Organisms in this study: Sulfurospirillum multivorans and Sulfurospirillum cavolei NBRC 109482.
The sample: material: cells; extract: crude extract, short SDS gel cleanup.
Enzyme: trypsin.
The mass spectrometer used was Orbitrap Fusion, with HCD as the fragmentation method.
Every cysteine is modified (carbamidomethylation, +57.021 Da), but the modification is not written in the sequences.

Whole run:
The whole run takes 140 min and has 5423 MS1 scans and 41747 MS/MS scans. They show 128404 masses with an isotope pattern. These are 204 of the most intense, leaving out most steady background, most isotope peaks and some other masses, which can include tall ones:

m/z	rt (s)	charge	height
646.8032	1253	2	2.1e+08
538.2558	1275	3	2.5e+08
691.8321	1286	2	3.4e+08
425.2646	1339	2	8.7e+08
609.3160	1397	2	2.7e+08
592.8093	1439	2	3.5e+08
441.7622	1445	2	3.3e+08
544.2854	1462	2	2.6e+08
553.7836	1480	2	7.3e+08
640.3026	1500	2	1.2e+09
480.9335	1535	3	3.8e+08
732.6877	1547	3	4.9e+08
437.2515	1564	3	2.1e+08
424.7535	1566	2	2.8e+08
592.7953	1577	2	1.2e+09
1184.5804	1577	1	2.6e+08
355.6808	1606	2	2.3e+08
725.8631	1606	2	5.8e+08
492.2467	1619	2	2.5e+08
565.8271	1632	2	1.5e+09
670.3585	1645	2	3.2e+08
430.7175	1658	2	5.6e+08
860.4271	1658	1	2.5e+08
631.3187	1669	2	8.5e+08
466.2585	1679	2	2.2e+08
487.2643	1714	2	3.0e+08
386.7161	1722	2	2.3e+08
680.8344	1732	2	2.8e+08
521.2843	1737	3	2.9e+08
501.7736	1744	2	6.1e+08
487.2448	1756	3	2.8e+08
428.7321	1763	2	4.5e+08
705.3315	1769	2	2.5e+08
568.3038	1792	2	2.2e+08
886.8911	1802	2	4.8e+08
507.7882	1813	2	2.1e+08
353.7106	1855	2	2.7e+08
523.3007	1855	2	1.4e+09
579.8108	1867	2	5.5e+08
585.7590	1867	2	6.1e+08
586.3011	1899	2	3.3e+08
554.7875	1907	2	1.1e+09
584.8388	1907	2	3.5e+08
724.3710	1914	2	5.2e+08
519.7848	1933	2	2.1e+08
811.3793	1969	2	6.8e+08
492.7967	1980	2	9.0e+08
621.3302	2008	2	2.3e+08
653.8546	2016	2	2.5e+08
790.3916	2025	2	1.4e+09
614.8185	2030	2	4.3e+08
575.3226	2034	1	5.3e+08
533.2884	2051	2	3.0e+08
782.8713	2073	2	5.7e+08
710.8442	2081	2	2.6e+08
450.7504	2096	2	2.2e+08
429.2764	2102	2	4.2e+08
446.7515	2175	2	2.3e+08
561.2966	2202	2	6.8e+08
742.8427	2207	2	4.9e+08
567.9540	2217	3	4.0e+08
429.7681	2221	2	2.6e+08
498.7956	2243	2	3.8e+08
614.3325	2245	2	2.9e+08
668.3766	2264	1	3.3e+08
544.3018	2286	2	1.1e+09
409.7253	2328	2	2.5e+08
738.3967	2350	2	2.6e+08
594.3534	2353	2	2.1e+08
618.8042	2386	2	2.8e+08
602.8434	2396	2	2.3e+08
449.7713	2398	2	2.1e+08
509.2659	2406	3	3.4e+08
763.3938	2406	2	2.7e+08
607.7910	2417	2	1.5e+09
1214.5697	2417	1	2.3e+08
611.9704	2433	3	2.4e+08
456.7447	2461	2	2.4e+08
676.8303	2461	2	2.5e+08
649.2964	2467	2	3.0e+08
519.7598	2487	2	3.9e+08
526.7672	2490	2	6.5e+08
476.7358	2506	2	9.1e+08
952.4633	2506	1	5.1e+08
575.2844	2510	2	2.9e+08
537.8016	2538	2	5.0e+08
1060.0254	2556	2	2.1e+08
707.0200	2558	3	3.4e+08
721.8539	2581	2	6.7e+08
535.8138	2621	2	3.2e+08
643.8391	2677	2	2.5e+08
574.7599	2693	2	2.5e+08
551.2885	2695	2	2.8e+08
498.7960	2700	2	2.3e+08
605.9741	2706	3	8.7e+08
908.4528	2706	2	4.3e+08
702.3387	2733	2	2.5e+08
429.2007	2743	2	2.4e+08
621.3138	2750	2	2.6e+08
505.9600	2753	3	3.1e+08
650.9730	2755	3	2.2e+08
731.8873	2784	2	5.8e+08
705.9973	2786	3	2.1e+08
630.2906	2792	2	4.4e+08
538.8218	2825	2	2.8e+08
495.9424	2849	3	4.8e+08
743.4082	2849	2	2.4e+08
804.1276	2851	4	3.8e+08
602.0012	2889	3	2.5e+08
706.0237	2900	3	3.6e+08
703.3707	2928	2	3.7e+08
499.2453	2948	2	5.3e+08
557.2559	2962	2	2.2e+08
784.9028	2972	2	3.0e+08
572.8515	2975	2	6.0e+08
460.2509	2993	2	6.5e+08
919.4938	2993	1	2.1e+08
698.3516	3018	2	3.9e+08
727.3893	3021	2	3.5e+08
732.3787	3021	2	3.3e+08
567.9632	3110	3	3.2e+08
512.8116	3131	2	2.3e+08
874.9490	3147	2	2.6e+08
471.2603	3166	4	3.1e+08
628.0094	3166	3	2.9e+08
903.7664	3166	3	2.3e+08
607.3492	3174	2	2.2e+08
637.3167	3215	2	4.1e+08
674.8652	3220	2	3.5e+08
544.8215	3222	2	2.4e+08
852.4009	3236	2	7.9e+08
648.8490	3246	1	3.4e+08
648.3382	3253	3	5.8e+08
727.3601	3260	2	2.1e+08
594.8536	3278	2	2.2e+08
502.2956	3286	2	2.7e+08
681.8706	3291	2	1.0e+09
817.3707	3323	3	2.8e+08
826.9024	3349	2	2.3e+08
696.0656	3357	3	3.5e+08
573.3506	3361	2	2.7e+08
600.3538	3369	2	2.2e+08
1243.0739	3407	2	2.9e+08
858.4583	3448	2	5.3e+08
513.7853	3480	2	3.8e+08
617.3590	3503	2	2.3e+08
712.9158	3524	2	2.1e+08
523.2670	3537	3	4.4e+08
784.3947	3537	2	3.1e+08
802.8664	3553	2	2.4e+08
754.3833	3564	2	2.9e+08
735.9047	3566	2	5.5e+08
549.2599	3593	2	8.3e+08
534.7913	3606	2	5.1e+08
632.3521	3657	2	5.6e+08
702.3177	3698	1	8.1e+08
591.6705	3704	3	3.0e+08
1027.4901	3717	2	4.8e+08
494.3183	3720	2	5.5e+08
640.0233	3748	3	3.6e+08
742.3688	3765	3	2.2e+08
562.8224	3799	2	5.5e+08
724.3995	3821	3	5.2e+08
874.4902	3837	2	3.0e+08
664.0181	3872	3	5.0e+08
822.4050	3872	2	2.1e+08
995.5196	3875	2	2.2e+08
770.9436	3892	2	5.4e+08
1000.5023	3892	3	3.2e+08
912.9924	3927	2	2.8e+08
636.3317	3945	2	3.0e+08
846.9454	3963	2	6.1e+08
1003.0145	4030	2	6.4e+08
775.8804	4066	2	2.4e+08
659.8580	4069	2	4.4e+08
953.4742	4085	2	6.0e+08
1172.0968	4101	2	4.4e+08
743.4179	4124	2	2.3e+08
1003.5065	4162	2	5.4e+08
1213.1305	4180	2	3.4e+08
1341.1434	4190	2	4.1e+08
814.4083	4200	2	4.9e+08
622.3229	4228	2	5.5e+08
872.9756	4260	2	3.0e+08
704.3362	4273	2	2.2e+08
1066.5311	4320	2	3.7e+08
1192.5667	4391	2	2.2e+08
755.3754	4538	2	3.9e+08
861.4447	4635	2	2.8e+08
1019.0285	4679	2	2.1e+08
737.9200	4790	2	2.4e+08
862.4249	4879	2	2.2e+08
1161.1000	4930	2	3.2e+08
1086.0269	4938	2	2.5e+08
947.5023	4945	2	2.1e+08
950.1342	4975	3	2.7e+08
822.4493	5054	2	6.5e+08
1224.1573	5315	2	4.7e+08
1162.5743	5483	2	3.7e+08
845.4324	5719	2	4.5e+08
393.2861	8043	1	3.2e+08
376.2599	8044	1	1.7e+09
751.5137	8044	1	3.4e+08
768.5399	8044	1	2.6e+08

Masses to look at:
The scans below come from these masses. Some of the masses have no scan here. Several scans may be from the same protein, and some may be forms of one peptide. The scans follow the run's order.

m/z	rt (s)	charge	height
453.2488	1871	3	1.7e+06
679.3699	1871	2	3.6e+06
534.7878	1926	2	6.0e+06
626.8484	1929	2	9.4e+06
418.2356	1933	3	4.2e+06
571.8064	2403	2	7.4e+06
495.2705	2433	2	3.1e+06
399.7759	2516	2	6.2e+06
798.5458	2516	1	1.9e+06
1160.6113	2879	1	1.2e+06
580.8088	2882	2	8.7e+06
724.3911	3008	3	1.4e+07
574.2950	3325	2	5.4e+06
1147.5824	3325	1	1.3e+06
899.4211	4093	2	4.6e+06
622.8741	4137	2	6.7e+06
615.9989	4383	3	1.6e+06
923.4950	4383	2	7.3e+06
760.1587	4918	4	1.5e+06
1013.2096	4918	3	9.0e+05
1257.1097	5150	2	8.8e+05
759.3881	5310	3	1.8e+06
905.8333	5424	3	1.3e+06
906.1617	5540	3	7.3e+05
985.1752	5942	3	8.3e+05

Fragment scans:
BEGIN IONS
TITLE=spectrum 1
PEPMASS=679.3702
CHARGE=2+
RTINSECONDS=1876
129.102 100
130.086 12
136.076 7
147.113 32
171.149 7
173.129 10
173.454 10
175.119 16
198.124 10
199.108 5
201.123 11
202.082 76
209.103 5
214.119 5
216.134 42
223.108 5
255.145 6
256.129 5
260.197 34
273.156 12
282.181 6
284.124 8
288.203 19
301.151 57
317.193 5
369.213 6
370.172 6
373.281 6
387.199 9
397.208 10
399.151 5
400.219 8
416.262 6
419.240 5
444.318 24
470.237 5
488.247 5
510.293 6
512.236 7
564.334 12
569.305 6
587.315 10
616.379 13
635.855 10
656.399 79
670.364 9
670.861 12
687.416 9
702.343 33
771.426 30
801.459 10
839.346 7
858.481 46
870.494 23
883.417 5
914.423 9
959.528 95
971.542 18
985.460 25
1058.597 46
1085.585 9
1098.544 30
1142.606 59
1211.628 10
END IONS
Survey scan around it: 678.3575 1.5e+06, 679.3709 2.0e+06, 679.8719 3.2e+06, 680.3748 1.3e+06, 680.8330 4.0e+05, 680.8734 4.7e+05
Annotated peaks: 147.113 (y1), 260.197 (y2), 373.281 (y3), 444.318 (y4), 656.399 (y6), 771.426 (y7), 870.494 (y8), 971.542 (y9), 1085.585 (y10), 1142.606 (y11), 635.855 (y12++), 216.134 (b2), 273.156 (b3), 387.199 (b4), 488.247 (b5), 587.315 (b6), 702.343 (b7), 914.423 (b9), 985.460 (b10), 1098.544 (b11), 1211.628 (b12), 129.102 (y1-H2O), 130.086 (y1-NH3), 198.124 (b2-H2O), 199.108 (b2-NH3), 255.145 (b3-H2O), 256.129 (b3-NH3), 370.172 (b4-NH3), 470.237 (b5-H2O), 569.305 (b6-H2O), 670.364 (precursor-H2O++), 670.861 (precursor-NH3++), 173.129 (internal-TV-CO), 201.123 (internal-TV), 284.124 (internal-PDA), 397.208 (internal-PDAI), 399.151 (internal-DPDA), 510.293 (internal-PDAII)
Match: SKGNTVDPDAIIK
Est. probability: 99%
Other contenders: nothing close
From: Leucine--tRNA ligase (leuS, A0AA86E033)

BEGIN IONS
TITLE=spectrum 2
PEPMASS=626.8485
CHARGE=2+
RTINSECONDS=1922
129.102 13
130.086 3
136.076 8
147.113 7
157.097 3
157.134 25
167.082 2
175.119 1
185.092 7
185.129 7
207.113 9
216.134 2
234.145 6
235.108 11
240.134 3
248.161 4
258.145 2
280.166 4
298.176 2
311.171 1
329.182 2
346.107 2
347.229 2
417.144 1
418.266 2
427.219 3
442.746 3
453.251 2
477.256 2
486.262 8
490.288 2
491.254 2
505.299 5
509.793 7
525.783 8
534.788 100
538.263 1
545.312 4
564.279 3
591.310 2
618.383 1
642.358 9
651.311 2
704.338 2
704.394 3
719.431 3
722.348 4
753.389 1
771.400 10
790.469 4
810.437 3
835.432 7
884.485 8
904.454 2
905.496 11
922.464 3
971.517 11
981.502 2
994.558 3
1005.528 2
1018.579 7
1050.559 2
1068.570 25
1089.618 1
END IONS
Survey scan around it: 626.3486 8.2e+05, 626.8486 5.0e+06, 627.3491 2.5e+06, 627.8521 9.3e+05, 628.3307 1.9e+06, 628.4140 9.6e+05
Annotated peaks: 147.113 (y1), 234.145 (y2), 347.229 (y3), 418.266 (y4), 505.299 (y5), 642.358 (y6), 771.400 (y7), 884.485 (y8), 442.746 (y8++), 971.517 (y9), 486.262 (y9++), 1068.570 (y10), 534.788 (y10++), 185.129 (b2), 835.432 (b8), 129.102 (y1-H2O), 130.086 (y1-NH3), 216.134 (y2-H2O), 753.389 (y7-H2O), 477.256 (y9-H2O++), 1050.559 (y10-H2O), 525.783 (y10-H2O++), 157.134 (a2), 157.097 (internal-PS-CO), 167.082 (internal-PS-H2O), 185.092 (internal-PS), 280.166 (internal-IPS-H2O), 298.176 (internal-IPS), 427.219 (internal-PSIE), 564.279 (internal-PSIEH), 651.311 (internal-PSIEHS)
Match: AIPSIEHSALSK
Est. probability: 99%
Other contenders: nothing close
From: Leucine--tRNA ligase (leuS, A0AA86E033)

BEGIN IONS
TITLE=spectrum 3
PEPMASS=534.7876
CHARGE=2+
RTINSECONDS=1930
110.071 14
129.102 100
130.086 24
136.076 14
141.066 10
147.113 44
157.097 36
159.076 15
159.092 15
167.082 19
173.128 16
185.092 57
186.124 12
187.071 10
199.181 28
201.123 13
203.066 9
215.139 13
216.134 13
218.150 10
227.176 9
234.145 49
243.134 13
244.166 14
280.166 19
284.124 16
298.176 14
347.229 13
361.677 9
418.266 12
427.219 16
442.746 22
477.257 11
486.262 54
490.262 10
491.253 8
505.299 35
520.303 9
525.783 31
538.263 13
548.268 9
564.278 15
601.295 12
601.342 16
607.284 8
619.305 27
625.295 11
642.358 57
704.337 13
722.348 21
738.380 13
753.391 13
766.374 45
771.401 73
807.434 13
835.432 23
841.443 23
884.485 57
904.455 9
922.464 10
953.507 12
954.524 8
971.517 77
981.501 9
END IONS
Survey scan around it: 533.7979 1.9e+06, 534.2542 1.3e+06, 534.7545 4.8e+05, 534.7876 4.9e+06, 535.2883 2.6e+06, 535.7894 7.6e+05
Relative to scan 2, this peptide measures about 184.12 Da lighter. The peaks in common include that scan's y4, y5, y6, y7, y8, y8++, y9 and y9++.
Annotated peaks: 147.113 (y1), 234.145 (y2), 347.229 (y3), 418.266 (y4), 505.299 (y5), 642.358 (y6), 771.401 (y7), 884.485 (y8), 442.746 (y8++), 971.517 (y9), 486.262 (y9++), 185.092 (b2), 298.176 (b3), 427.219 (b4), 564.278 (b5), 722.348 (b7), 361.677 (b7++), 835.432 (b8), 922.464 (b9), 129.102 (y1-H2O), 130.086 (y1-NH3), 216.134 (y2-H2O), 753.391 (y7-H2O), 953.507 (y9-H2O), 477.257 (y9-H2O++), 167.082 (b2-H2O), 280.166 (b3-H2O), 704.337 (b7-H2O), 904.455 (b9-H2O), 157.097 (a2), 807.434 (a8), 525.783 (precursor-H2O++), 141.066 (internal-SA-H2O), 159.076 (internal-SA), 173.128 (internal-SI-CO), 201.123 (internal-SI), 215.139 (internal-IE-CO), 243.134 (internal-IE), 110.071 (Imm-H)
Match: PSIEHSALSK
Est. probability: 99%
Other contenders: nothing close
From: Leucine--tRNA ligase (leuS, A0AA86E033)

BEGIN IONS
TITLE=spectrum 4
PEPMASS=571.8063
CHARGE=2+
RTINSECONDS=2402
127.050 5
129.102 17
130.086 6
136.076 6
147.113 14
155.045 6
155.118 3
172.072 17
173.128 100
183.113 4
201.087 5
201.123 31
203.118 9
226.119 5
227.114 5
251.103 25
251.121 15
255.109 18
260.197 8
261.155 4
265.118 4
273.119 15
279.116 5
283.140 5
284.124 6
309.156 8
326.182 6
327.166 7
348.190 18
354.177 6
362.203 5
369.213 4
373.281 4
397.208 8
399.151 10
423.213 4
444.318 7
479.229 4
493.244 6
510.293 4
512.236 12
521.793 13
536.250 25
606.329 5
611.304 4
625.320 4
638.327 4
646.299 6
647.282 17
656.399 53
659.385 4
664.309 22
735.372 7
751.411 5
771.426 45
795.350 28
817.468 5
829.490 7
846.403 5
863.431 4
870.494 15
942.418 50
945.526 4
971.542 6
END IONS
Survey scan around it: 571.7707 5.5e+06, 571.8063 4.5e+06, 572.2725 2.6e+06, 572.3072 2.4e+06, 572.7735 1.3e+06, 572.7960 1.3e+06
Compared with scan 1, this peptide measures about 215.13 Da lighter. Recurring here: scan 1's y1, y2, y3, y4, y6, y7, y8 and y9. Moved by the same mass: that scan's b4 to 172.072 (b2 here), b5 to 273.119 (b3 here).
Annotated peaks: 147.113 (y1), 260.197 (y2), 373.281 (y3), 444.318 (y4), 656.399 (y6), 771.426 (y7), 870.494 (y8), 971.542 (y9), 172.072 (b2), 273.119 (b3), 129.102 (y1-H2O), 130.086 (y1-NH3), 155.045 (b2-NH3), 255.109 (b3-H2O), 354.177 (b4-H2O), 284.124 (internal-PDA), 397.208 (internal-PDAI), 399.151 (internal-DPDA), 510.293 (internal-PDAII)
Match: GNTVDPDAIIK
Est. probability: 99%
Other contenders: nothing close
From: Leucine--tRNA ligase (leuS, A0AA86E033)
Looks chimeric with: SIFMQGMSNK, 2+, precursor 571.77. Ions: 201.123 (b2), 261.155 (y2), 348.190 (b3), 479.229 (b4), 536.250 (y5), 664.309 (b6), 795.350 (b7), 942.418 (y8)

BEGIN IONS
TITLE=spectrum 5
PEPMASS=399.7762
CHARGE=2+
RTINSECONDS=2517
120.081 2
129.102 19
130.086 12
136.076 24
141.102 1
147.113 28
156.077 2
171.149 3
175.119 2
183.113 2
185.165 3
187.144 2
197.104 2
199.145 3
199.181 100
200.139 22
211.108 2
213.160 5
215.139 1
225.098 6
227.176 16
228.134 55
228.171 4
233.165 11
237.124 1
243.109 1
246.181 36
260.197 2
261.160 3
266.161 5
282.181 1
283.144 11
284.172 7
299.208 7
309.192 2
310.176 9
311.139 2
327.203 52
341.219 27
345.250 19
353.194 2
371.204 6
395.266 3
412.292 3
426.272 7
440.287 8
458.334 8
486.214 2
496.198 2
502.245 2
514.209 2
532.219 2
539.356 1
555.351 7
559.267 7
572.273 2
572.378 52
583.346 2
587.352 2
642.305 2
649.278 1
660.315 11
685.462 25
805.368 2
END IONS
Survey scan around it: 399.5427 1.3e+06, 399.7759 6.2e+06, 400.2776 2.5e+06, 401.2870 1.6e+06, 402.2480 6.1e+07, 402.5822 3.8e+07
Annotated peaks: 147.113 (y1), 246.181 (y2), 345.250 (y3), 458.334 (y4), 572.378 (y5), 685.462 (y6), 227.176 (b2), 341.219 (b3), 129.102 (y1-H2O), 130.086 (y1-NH3), 228.171 (y2-H2O), 555.351 (y5-NH3), 199.181 (a2), 171.149 (internal-VV-CO), 185.165 (internal-LV-CO), 199.145 (internal-VV), 200.139 (internal-IN-CO), 213.160 (internal-LV), 228.134 (internal-IN), 327.203 (internal-NLV), 426.272 (internal-NLVV), 440.287 (internal-INLV)
Match: LINLVVK
Est. probability: 99%
Other contenders: nothing close
From: Leucine--tRNA ligase (leuS, A0AA86E033)
Looks chimeric with: ILFYTGMSHK, 3+, precursor 399.54. Ions: 284.172 (y2), 371.204 (y3), 502.245 (y4), 559.267 (y5), 660.315 (y6)

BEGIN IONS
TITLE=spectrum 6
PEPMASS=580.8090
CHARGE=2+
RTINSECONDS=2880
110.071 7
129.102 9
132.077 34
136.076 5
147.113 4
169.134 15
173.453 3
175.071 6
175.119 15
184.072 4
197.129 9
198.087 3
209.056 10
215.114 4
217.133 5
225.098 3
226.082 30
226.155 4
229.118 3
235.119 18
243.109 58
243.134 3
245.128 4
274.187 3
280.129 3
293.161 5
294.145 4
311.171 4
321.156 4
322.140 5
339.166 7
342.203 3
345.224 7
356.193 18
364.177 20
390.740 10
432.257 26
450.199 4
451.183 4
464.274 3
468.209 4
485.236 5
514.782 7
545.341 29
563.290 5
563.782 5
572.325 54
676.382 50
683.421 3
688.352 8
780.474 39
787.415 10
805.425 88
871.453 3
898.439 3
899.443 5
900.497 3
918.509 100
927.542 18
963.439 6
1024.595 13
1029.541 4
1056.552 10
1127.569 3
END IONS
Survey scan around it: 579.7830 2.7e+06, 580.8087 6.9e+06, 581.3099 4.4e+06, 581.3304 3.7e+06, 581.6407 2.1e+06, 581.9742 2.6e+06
Annotated peaks: 175.119 (y1), 274.187 (y2), 345.224 (y3), 432.257 (y4), 545.341 (y5), 676.382 (y6), 805.425 (y7), 918.509 (y8), 243.109 (b2), 356.193 (b3), 485.236 (b4), 787.415 (y7-H2O), 900.497 (y8-H2O), 1029.541 (y9-NH3), 514.782 (y9-H2O++), 225.098 (b2-H2O), 226.082 (b2-NH3), 339.166 (b3-NH3), 468.209 (b4-NH3), 215.114 (a2), 243.134 (internal-LE)
Match: NQLEMLSAVR
Est. probability: 99%
Other contenders: nothing close
From: Iron chelate uptake transporter (FeCT) family, ATPase (SMUL_0093, A0AA86AIK7)

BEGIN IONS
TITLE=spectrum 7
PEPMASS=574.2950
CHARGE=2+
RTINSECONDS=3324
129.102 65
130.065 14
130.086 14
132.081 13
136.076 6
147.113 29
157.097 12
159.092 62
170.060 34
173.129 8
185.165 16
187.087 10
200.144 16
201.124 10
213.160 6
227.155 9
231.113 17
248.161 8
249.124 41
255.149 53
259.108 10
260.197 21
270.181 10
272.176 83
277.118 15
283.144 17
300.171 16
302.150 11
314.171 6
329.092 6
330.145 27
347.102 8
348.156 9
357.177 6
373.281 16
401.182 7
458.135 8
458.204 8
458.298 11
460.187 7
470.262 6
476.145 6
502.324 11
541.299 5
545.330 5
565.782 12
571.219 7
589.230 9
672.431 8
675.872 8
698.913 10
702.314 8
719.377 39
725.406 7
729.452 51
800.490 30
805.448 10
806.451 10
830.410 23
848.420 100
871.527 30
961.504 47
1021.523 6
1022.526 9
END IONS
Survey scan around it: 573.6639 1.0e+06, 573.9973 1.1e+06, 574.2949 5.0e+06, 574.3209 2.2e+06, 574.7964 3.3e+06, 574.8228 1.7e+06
Annotated peaks: 147.113 (y1), 260.197 (y2), 373.281 (y3), 502.324 (y4), 719.377 (y6), 848.420 (y7), 961.504 (y8), 300.171 (b2), 129.102 (y1-H2O), 130.086 (y1-NH3), 830.410 (y7-H2O), 272.176 (a2), 565.782 (precursor-NH3++), 329.092 (internal-EGC-H2O), 347.102 (internal-EGC), 460.187 (internal-LEGC), 476.145 (internal-EGCE), 159.092 (Imm-W)
Match: WLEGCELLK
Est. probability: 99%
Other contenders: nothing close
From: Leucine--tRNA ligase (leuS, A0AA86E033)

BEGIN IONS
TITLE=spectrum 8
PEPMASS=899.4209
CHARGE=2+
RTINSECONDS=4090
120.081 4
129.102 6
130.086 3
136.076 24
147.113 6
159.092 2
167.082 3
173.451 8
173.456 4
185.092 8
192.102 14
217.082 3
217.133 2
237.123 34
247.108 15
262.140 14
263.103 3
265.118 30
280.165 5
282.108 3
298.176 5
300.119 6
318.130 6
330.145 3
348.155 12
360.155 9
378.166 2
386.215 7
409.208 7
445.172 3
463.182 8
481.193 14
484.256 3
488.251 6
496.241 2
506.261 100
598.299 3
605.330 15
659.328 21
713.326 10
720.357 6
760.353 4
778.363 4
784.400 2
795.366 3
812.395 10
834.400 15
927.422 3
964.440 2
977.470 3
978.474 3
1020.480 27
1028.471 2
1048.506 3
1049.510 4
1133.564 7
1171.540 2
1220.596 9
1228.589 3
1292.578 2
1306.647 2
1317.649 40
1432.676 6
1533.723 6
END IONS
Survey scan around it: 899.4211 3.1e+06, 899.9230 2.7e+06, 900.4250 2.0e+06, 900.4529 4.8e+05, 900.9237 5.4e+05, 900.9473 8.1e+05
Annotated peaks: 147.113 (y1), 262.140 (y2), 409.208 (y3), 506.261 (y4), 605.330 (y5), 720.357 (y6), 834.400 (y7), 1020.480 (y8), 1133.564 (y9), 1220.596 (y10), 1317.649 (y11), 659.328 (y11++), 1432.676 (y12), 1533.723 (y13), 265.118 (b2), 481.193 (b4), 778.363 (b7), 964.440 (b8), 1292.578 (b11), 129.102 (y1-H2O), 130.086 (y1-NH3), 488.251 (y4-H2O), 247.108 (b2-H2O), 348.155 (b3-H2O), 463.182 (b4-H2O), 760.353 (b7-H2O), 237.123 (a2), 167.082 (internal-PS-H2O), 185.092 (internal-PS), 217.082 (internal-TD), 263.103 (internal-FD), 280.165 (internal-PSL-H2O), 282.108 (internal-DPS-H2O), 298.176 (internal-PSL), 300.119 (internal-DPS), 318.130 (internal-TTD), 360.155 (internal-PFD), 484.256 (internal-PSLW), 598.299 (internal-PSLWN), 713.326 (internal-PSLWND), 120.081 (Imm-F), 136.076 (Imm-Y), 159.092 (Imm-W)
Match: YTTDPSLWNDVPFDK
Est. probability: 99%
Other contenders: nothing close
From: Leucine--tRNA ligase (leuS, A0AA86E033)

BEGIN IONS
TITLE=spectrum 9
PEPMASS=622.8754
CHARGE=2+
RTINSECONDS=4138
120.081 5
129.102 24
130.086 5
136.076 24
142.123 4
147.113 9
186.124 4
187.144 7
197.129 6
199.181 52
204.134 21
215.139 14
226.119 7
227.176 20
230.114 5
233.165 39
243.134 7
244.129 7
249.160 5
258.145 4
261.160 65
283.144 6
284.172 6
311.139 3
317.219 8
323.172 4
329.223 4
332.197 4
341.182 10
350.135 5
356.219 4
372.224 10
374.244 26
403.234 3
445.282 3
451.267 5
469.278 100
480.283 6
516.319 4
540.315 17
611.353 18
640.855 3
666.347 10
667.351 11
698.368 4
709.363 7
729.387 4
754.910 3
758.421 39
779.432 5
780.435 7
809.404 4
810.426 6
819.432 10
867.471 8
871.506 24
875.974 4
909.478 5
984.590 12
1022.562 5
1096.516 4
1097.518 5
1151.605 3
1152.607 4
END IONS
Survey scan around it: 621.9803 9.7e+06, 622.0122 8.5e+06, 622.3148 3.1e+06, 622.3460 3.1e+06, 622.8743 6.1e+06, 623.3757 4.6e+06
Annotated peaks: 147.113 (y1), 372.224 (y3), 469.278 (y4), 540.315 (y5), 611.353 (y6), 758.421 (y7), 871.506 (y8), 984.590 (y9), 261.160 (b2), 374.244 (b3), 129.102 (y1-H2O), 130.086 (y1-NH3), 258.145 (y2-NH3), 451.267 (y4-H2O), 233.165 (a2), 226.119 (internal-PQ), 323.172 (internal-PPQ), 332.197 (internal-LFA), 403.234 (internal-LFAA), 445.282 (internal-ILFA), 120.081 (Imm-F)
Match: LFILFAAPPQK
Est. probability: 99%
Other contenders: nothing close
From: Leucine--tRNA ligase (leuS, A0AA86E033)
Looks chimeric with: LLEIDKELELGEYIGK, 3+, precursor 621.34. Ions: 204.134 (y2), 227.176 (b2), 317.219 (y3), 356.219 (b3), 480.283 (y4), 666.347 (y6), 779.432 (y7)

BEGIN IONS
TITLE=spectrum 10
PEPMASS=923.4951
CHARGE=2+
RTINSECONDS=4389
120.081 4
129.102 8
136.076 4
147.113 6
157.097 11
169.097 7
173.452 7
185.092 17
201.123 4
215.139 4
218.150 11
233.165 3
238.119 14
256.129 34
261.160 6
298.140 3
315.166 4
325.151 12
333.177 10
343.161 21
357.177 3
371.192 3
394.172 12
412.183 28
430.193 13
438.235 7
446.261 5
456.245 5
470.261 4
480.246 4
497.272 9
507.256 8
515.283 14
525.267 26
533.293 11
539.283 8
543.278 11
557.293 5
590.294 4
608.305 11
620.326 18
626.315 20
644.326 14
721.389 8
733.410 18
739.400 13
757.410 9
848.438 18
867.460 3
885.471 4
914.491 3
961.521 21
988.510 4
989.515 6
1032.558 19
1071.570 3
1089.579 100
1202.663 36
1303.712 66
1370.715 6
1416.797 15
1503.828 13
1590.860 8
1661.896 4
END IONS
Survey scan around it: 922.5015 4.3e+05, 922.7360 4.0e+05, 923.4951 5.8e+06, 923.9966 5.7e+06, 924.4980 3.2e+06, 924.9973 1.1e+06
Annotated peaks: 147.113 (y1), 218.150 (y2), 333.177 (y3), 446.261 (y4), 533.293 (y5), 620.326 (y6), 733.410 (y7), 848.438 (y8), 961.521 (y9), 1032.558 (y10), 1089.579 (y11), 1202.663 (y12), 1303.712 (y13), 1416.797 (y14), 1503.828 (y15), 1590.860 (y16), 1661.896 (y17), 185.092 (b2), 256.129 (b3), 343.161 (b4), 430.193 (b5), 543.278 (b6), 644.326 (b7), 757.410 (b8), 885.471 (b10), 129.102 (y1-H2O), 201.123 (y2-NH3), 315.166 (y3-H2O), 515.283 (y5-H2O), 1071.570 (y11-H2O), 238.119 (b3-H2O), 325.151 (b4-H2O), 412.183 (b5-H2O), 525.267 (b6-H2O), 626.315 (b7-H2O), 739.400 (b8-H2O), 867.460 (b10-H2O), 157.097 (a2), 914.491 (precursor-H2O++), 169.097 (internal-PA), 215.139 (internal-IT), 357.177 (internal-GALD), 456.245 (internal-PASSI), 557.293 (internal-PASSIT)
Match: SPASSITLGALDLSSLDAK
Est. probability: 99%
Other contenders: nothing close
From: Iron chelate uptake transporter (FeCT) family, ATPase (SMUL_0093, A0AA86AIK7)

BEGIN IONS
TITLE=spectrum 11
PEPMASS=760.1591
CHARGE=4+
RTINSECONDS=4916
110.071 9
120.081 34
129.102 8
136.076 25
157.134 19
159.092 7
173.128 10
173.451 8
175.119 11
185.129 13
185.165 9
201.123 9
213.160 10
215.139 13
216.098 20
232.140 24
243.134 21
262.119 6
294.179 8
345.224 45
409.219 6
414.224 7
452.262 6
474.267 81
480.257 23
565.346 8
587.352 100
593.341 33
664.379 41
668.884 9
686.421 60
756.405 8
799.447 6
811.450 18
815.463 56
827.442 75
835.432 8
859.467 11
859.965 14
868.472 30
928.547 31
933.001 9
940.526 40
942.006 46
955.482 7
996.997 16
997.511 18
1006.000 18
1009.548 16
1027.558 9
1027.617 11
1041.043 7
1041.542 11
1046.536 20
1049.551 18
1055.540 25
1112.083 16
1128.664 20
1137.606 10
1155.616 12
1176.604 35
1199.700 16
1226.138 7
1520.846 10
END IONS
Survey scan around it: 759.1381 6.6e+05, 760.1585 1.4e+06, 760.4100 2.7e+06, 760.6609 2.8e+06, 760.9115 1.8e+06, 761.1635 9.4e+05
Annotated peaks: 175.119 (y1), 232.140 (y2), 345.224 (y3), 474.267 (y4), 587.352 (y5), 294.179 (y5++), 686.421 (y6), 815.463 (y7), 928.547 (y8), 1027.617 (y9), 1128.664 (y10), 1199.700 (y11), 668.884 (y12++), 1520.846 (y14), 811.450 (y15++), 868.472 (y16++), 942.006 (y17++), 1049.551 (y19++), 185.129 (b2), 480.257 (b5), 593.341 (b6), 664.379 (b7), 827.442 (b8), 414.224 (b8++), 940.526 (b9), 1027.558 (b10), 1155.616 (b11), 955.482 (b18++), 1006.000 (b19++), 1055.540 (b20++), 1112.083 (b21++), 1176.604 (b22++), 1226.138 (b23++), 859.467 (y16-H2O++), 859.965 (y16-NH3++), 933.001 (y17-H2O++), 1041.043 (y19-NH3++), 1009.548 (b10-H2O), 1137.606 (b11-H2O), 996.997 (b19-H2O++), 1046.536 (b20-H2O++), 157.134 (a2), 452.262 (a5), 565.346 (a6), 799.447 (a8), 173.128 (internal-LS-CO), 185.165 (internal-VL-CO), 201.123 (internal-LS), 213.160 (internal-VL), 215.139 (internal-LE-CO), 216.098 (internal-SQ), 243.134 (internal-LE), 262.119 (internal-FN), 409.219 (internal-LASH), 110.071 (Imm-H), 120.081 (Imm-F), 136.076 (Imm-Y), 1041.542 (y19-NH3++ 13C)
Match: ALASHIAYLSQFNTPSHATVLEVLELGR
Est. probability: 99%
Other contenders: nothing close
From: Iron chelate uptake transporter (FeCT) family, ATPase (SMUL_0093, A0AA86AIK7)

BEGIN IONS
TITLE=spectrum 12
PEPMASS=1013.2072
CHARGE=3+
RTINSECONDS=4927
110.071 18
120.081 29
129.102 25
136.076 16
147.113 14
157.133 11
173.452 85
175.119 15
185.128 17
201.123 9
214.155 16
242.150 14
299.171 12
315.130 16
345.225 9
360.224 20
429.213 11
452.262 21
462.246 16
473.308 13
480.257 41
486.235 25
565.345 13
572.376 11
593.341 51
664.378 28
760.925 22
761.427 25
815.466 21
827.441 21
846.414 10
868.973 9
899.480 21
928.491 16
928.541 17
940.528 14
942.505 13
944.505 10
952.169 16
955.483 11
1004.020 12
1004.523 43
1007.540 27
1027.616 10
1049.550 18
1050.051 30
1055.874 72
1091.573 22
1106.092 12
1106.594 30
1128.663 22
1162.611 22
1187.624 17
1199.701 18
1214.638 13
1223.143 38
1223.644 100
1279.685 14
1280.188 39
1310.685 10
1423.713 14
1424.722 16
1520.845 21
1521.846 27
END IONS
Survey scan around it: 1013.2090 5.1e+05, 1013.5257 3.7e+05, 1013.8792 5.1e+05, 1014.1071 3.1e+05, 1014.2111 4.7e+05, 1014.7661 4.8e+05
The same neutral mass as scan 11, in a different charge state and at about the same time. Shared peaks include that scan's y3, y7, y8, y9, y10, y11, y14 and y19++.
Annotated peaks: 175.119 (y1), 345.225 (y3), 815.466 (y7), 928.541 (y8), 1027.616 (y9), 1128.663 (y10), 1199.701 (y11), 1520.845 (y14), 760.925 (y14++), 1049.550 (y19++), 1106.092 (y20++), 1187.624 (y21++), 1223.143 (y22++), 1279.685 (y23++), 185.128 (b2), 480.257 (b5), 593.341 (b6), 664.378 (b7), 827.441 (b8), 940.528 (b9), 955.483 (b18++), 1214.638 (y22-NH3++), 462.246 (b5-H2O), 157.133 (a2), 452.262 (a5), 565.345 (a6), 1007.540 (precursor-NH3+++), 201.123 (internal-LS), 110.071 (Imm-H), 120.081 (Imm-F), 136.076 (Imm-Y), 761.427 (y14++ 13C), 1050.051 (y19++ 13C), 1106.594 (y20++ 13C), 1223.644 (y22++ 13C), 1280.188 (y23++ 13C), 1521.846 (y14 13C)
Match: ALASHIAYLSQFNTPSHATVLEVLELGR
Est. probability: 99%
Other contenders: nothing close
From: Iron chelate uptake transporter (FeCT) family, ATPase (SMUL_0093, A0AA86AIK7)

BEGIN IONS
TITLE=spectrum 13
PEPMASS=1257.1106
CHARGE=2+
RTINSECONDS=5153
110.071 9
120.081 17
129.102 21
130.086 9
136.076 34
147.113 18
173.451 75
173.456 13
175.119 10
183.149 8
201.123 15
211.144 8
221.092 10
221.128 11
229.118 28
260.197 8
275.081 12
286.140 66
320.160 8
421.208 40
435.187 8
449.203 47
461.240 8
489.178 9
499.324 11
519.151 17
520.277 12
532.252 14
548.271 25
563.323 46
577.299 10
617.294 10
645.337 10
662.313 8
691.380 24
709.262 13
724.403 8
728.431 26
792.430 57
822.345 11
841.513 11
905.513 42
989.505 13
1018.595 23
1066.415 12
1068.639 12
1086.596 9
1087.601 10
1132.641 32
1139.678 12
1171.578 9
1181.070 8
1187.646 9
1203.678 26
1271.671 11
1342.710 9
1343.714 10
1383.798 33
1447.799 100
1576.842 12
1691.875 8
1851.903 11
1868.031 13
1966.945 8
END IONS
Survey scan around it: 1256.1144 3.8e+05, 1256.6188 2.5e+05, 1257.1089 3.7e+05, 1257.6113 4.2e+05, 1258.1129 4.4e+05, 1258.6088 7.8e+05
Annotated peaks: 147.113 (y1), 260.197 (y2), 563.323 (y5), 691.380 (y6), 792.430 (y7), 905.513 (y8), 1018.595 (y9), 1132.641 (y10), 1203.678 (y11), 1447.799 (y13), 724.403 (y13++), 1576.842 (y14), 1691.875 (y15), 1851.903 (y16), 229.118 (b2), 286.140 (b3), 449.203 (b4), 548.271 (b5), 662.313 (b6), 822.345 (b7), 1066.415 (b9), 129.102 (y1-H2O), 130.086 (y1-NH3), 499.324 (y5-CH4SO), 728.431 (y7-CH4SO), 841.513 (y8-CH4SO), 1068.639 (y10-CH4SO), 1139.678 (y11-CH4SO), 1383.798 (y13-CH4SO), 201.123 (a2), 421.208 (a4), 520.277 (a5), 221.092 (internal-GY), 275.081 (internal-NC), 320.160 (internal-GYV), 489.178 (internal-VNCD), 519.151 (internal-NCDE), 120.081 (Imm-F), 136.076 (Imm-Y)
Match: DLGYVNCDEPFANLLTQGM[Oxidation]VLK
Est. probability: 99%
Other contenders: nothing close
From: Leucine--tRNA ligase (leuS, A0AA86E033)

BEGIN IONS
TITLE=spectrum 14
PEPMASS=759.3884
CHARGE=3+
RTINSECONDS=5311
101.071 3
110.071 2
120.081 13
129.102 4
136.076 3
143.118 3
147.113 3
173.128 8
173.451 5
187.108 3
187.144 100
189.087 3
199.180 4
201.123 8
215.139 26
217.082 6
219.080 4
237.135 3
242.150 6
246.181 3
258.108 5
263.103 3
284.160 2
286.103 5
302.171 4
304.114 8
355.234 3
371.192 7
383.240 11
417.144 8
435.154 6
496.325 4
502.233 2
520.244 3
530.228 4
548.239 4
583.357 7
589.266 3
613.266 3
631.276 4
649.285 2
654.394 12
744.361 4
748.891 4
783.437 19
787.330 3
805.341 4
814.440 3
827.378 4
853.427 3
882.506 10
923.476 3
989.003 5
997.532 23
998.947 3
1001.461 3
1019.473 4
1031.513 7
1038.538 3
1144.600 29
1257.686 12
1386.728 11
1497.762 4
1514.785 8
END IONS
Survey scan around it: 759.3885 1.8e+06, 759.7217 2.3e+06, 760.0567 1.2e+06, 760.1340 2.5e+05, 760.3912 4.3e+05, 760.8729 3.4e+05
Annotated peaks: 147.113 (y1), 246.181 (y2), 383.240 (y3), 496.325 (y4), 583.357 (y5), 654.394 (y6), 783.437 (y7), 882.506 (y8), 997.532 (y9), 1144.600 (y10), 1257.686 (y11), 1386.728 (y12), 1514.785 (y13), 814.440 (y14++), 923.476 (y16++), 1031.513 (y18++), 215.139 (b2), 302.171 (b3), 649.285 (b6), 1019.473 (b9), 129.102 (y1-H2O), 1497.762 (y13-NH3), 748.891 (y13-H2O++), 284.160 (b3-H2O), 631.276 (b6-H2O), 744.361 (b7-H2O), 1001.461 (b9-H2O), 187.144 (a2), 173.128 (internal-LS-CO), 189.087 (internal-SE-CO), 201.123 (internal-LS), 217.082 (internal-SE), 219.080 (internal-SM), 237.135 (internal-HV), 242.150 (internal-IQ), 258.108 (internal-QE), 263.103 (internal-FD), 286.103 (internal-SES-H2O), 304.114 (internal-SES), 371.192 (internal-IQE), 435.154 (internal-SESM), 502.233 (internal-MIQE), 101.071 (Imm-Q), 110.071 (Imm-H), 120.081 (Imm-F)
Match: TLSESMIQELFDVEASLHVK
Est. probability: 99%
Other contenders: nothing close
From: Iron chelate uptake transporter (FeCT) family, ATPase (SMUL_0093, A0AA86AIK7)

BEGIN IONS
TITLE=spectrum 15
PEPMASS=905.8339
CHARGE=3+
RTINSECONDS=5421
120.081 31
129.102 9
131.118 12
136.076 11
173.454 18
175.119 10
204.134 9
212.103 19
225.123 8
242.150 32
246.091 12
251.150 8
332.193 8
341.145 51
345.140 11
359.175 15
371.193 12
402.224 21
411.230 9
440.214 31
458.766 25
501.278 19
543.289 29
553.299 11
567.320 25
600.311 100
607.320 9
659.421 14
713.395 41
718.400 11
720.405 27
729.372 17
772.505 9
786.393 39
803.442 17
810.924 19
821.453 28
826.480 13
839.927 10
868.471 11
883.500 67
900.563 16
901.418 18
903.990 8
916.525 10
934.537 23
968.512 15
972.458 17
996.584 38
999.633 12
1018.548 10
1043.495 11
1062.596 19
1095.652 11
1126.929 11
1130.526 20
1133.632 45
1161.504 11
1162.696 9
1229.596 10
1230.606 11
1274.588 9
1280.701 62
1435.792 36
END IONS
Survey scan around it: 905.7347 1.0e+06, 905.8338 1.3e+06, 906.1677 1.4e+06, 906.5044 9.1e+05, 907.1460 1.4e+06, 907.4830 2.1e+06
Annotated peaks: 204.134 (y2), 332.193 (y4), 543.289 (y6), 600.311 (y7), 713.395 (y8), 826.480 (y9), 883.500 (y10), 996.584 (y11), 1095.652 (y12), 1435.792 (y15), 718.400 (y15++), 251.150 (b2), 607.320 (b5), 720.405 (b6), 821.453 (b7), 411.230 (b7++), 934.537 (b8), 1062.596 (b9), 1133.632 (b10), 567.320 (b10++), 1280.701 (b11), 810.924 (b14++), 129.102 (y1-H2O), 803.442 (b7-H2O), 402.224 (b7-H2O++), 916.525 (b8-H2O), 458.766 (b8-H2O++), 212.103 (internal-PN), 242.150 (internal-LQ), 341.145 (internal-PNE), 359.175 (internal-FPN), 440.214 (internal-PNEV), 553.299 (internal-PNEVL), 120.081 (Imm-F)
Match: HLLENITLQAFPNEVLGLIGPNGAGK
Est. probability: 99%
Other contenders: nothing close
From: Iron chelate uptake transporter (FeCT) family, ATPase (SMUL_0093, A0AA86AIK7)

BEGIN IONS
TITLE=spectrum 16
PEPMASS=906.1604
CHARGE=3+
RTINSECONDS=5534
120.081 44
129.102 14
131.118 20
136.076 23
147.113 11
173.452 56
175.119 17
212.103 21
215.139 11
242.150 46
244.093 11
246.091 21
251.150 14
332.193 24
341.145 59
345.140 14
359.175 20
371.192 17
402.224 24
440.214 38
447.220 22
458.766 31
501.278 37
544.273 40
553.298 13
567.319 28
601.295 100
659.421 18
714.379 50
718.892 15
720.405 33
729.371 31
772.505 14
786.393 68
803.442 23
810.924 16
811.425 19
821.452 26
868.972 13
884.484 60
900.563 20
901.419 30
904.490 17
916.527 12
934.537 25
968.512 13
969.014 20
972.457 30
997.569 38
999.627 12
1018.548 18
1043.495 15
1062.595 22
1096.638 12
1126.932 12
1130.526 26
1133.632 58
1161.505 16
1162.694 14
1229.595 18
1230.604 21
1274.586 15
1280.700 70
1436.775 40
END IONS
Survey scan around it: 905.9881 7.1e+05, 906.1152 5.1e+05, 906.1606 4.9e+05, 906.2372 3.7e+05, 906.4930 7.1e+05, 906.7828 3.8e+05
Compared with scan 15, the neutral mass is about 0.98 Da heavier. The peaks in common include that scan's b7, b8, b9, b10, b10++, b11, b14++ and y4. Moved by the same mass: scan 15's y6 to 544.273, y7 to 601.295, y8 to 714.379, y10 to 884.484, y11 to 997.569.
Annotated peaks: 147.113 (y1), 332.193 (y4), 447.220 (y5), 544.273 (y6), 601.295 (y7), 714.379 (y8), 884.484 (y10), 997.569 (y11), 1096.638 (y12), 1436.775 (y15), 718.892 (y15++), 251.150 (b2), 720.405 (b6), 821.452 (b7), 934.537 (b8), 1062.595 (b9), 1133.632 (b10), 567.319 (b10++), 1280.700 (b11), 810.924 (b14++), 129.102 (y1-H2O), 803.442 (b7-H2O), 402.224 (b7-H2O++), 916.527 (b8-H2O), 458.766 (b8-H2O++), 212.103 (internal-PN), 215.139 (internal-IT), 242.150 (internal-LQ), 244.093 (internal-EN), 341.145 (internal-PNE), 359.175 (internal-FPN), 440.214 (internal-PNEV), 553.298 (internal-PNEVL), 120.081 (Imm-F), 811.425 (b14++ 13C)
Match: HLLENITLQAFPNEVLGLIGPN[Deamidated]GAGK
Est. probability: 98%
Other contenders: nothing close
From: Iron chelate uptake transporter (FeCT) family, ATPase (SMUL_0093, A0AA86AIK7)

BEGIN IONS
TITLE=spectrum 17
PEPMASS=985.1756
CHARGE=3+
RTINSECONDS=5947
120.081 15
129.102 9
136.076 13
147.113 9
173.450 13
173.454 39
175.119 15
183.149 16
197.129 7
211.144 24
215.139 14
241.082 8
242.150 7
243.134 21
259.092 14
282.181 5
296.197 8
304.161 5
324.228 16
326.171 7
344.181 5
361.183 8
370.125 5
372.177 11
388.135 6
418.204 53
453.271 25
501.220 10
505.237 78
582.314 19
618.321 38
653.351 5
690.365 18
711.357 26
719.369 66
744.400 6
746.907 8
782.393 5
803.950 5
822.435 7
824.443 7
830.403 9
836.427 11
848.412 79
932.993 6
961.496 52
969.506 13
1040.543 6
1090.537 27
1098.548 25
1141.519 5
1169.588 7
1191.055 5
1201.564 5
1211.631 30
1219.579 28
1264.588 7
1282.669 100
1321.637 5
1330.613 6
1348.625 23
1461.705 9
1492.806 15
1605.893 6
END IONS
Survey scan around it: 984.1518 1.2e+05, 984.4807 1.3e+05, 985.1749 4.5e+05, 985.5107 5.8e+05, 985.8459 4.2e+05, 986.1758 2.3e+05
Annotated peaks: 175.119 (y1), 304.161 (y2), 361.183 (y3), 418.204 (y4), 505.237 (y5), 618.321 (y6), 719.369 (y7), 848.412 (y8), 961.496 (y9), 1090.537 (y10), 1219.579 (y11), 1348.625 (y12), 1461.705 (y13), 836.427 (y15++), 243.134 (b2), 344.181 (b3), 822.435 (b7), 969.506 (b8), 1098.548 (b9), 1211.631 (b10), 1282.669 (b11), 690.365 (b12++), 1492.806 (b13), 746.907 (b13++), 1605.893 (b14), 830.403 (y8-H2O), 1201.564 (y11-H2O), 1330.613 (y12-H2O), 326.171 (b3-H2O), 215.139 (a2), 183.149 (internal-PL-CO), 211.144 (internal-PL), 241.082 (internal-EE-H2O), 259.092 (internal-EE), 282.181 (internal-LAP), 324.228 (internal-PLL), 370.125 (internal-EEE-H2O), 372.177 (internal-LEE), 388.135 (internal-EEE), 453.271 (internal-PLLE), 501.220 (internal-LEEE), 582.314 (internal-PLLEE), 711.357 (internal-PLLEEE), 120.081 (Imm-F)
Match: IETIVEHFELAPLLEEEIETLSGGER
Est. probability: 99%
Other contenders: nothing close
From: Iron chelate uptake transporter (FeCT) family, ATPase (SMUL_0093, A0AA86AIK7)

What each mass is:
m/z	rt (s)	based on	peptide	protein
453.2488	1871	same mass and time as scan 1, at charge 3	SKGNTVDPDAIIK	leuS
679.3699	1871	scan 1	SKGNTVDPDAIIK	leuS
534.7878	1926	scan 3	PSIEHSALSK	leuS
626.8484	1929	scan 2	AIPSIEHSALSK	leuS
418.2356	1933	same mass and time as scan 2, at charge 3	AIPSIEHSALSK	leuS
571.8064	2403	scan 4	GNTVDPDAIIK	leuS
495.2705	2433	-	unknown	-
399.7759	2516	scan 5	LINLVVK	leuS
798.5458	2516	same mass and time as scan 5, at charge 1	LINLVVK	leuS
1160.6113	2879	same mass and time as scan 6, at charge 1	NQLEMLSAVR	Iron chelate uptake transporter (FeCT) family, ATPase (A0AA86AIK7)
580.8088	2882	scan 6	NQLEMLSAVR	Iron chelate uptake transporter (FeCT) family, ATPase (A0AA86AIK7)
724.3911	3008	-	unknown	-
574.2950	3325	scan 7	WLEGCELLK	leuS
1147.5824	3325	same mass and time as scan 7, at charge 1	WLEGCELLK	leuS
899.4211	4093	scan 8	YTTDPSLWNDVPFDK	leuS
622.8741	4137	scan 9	LFILFAAPPQK	leuS
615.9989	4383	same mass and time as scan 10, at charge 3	SPASSITLGALDLSSLDAK	Iron chelate uptake transporter (FeCT) family, ATPase (A0AA86AIK7)
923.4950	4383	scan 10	SPASSITLGALDLSSLDAK	Iron chelate uptake transporter (FeCT) family, ATPase (A0AA86AIK7)
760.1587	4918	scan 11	ALASHIAYLSQFNTPSHATVLEVLELGR	Iron chelate uptake transporter (FeCT) family, ATPase (A0AA86AIK7)
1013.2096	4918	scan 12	ALASHIAYLSQFNTPSHATVLEVLELGR	Iron chelate uptake transporter (FeCT) family, ATPase (A0AA86AIK7)
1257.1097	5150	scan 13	DLGYVNCDEPFANLLTQGM[Oxidation]VLK	leuS
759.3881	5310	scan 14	TLSESMIQELFDVEASLHVK	Iron chelate uptake transporter (FeCT) family, ATPase (A0AA86AIK7)
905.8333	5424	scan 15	HLLENITLQAFPNEVLGLIGPNGAGK	Iron chelate uptake transporter (FeCT) family, ATPase (A0AA86AIK7)
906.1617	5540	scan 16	HLLENITLQAFPNEVLGLIGPN[Deamidated]GAGK	Iron chelate uptake transporter (FeCT) family, ATPase (A0AA86AIK7)
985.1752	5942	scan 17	IETIVEHFELAPLLEEEIETLSGGER	Iron chelate uptake transporter (FeCT) family, ATPase (A0AA86AIK7)

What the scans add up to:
- Scans 1, 2, 3, 4, 5, 7, 8, 9 and 13: 9 peptides of Leucine--tRNA ligase (leuS, A0AA86E033). These scans cover residues 510-524, 559-580, 588-600, 609-619, 650-661, 793-801 and 809-815 of its 815 residues.
- Scans 6, 10, 11, 12, 14, 15, 16 and 17: 6 peptides of Iron chelate uptake transporter (FeCT) family, ATPase (SMUL_0093, A0AA86AIK7). These scans cover residues 16-41, 54-100, 116-141, 170-179 and 222-241 of its 271 residues.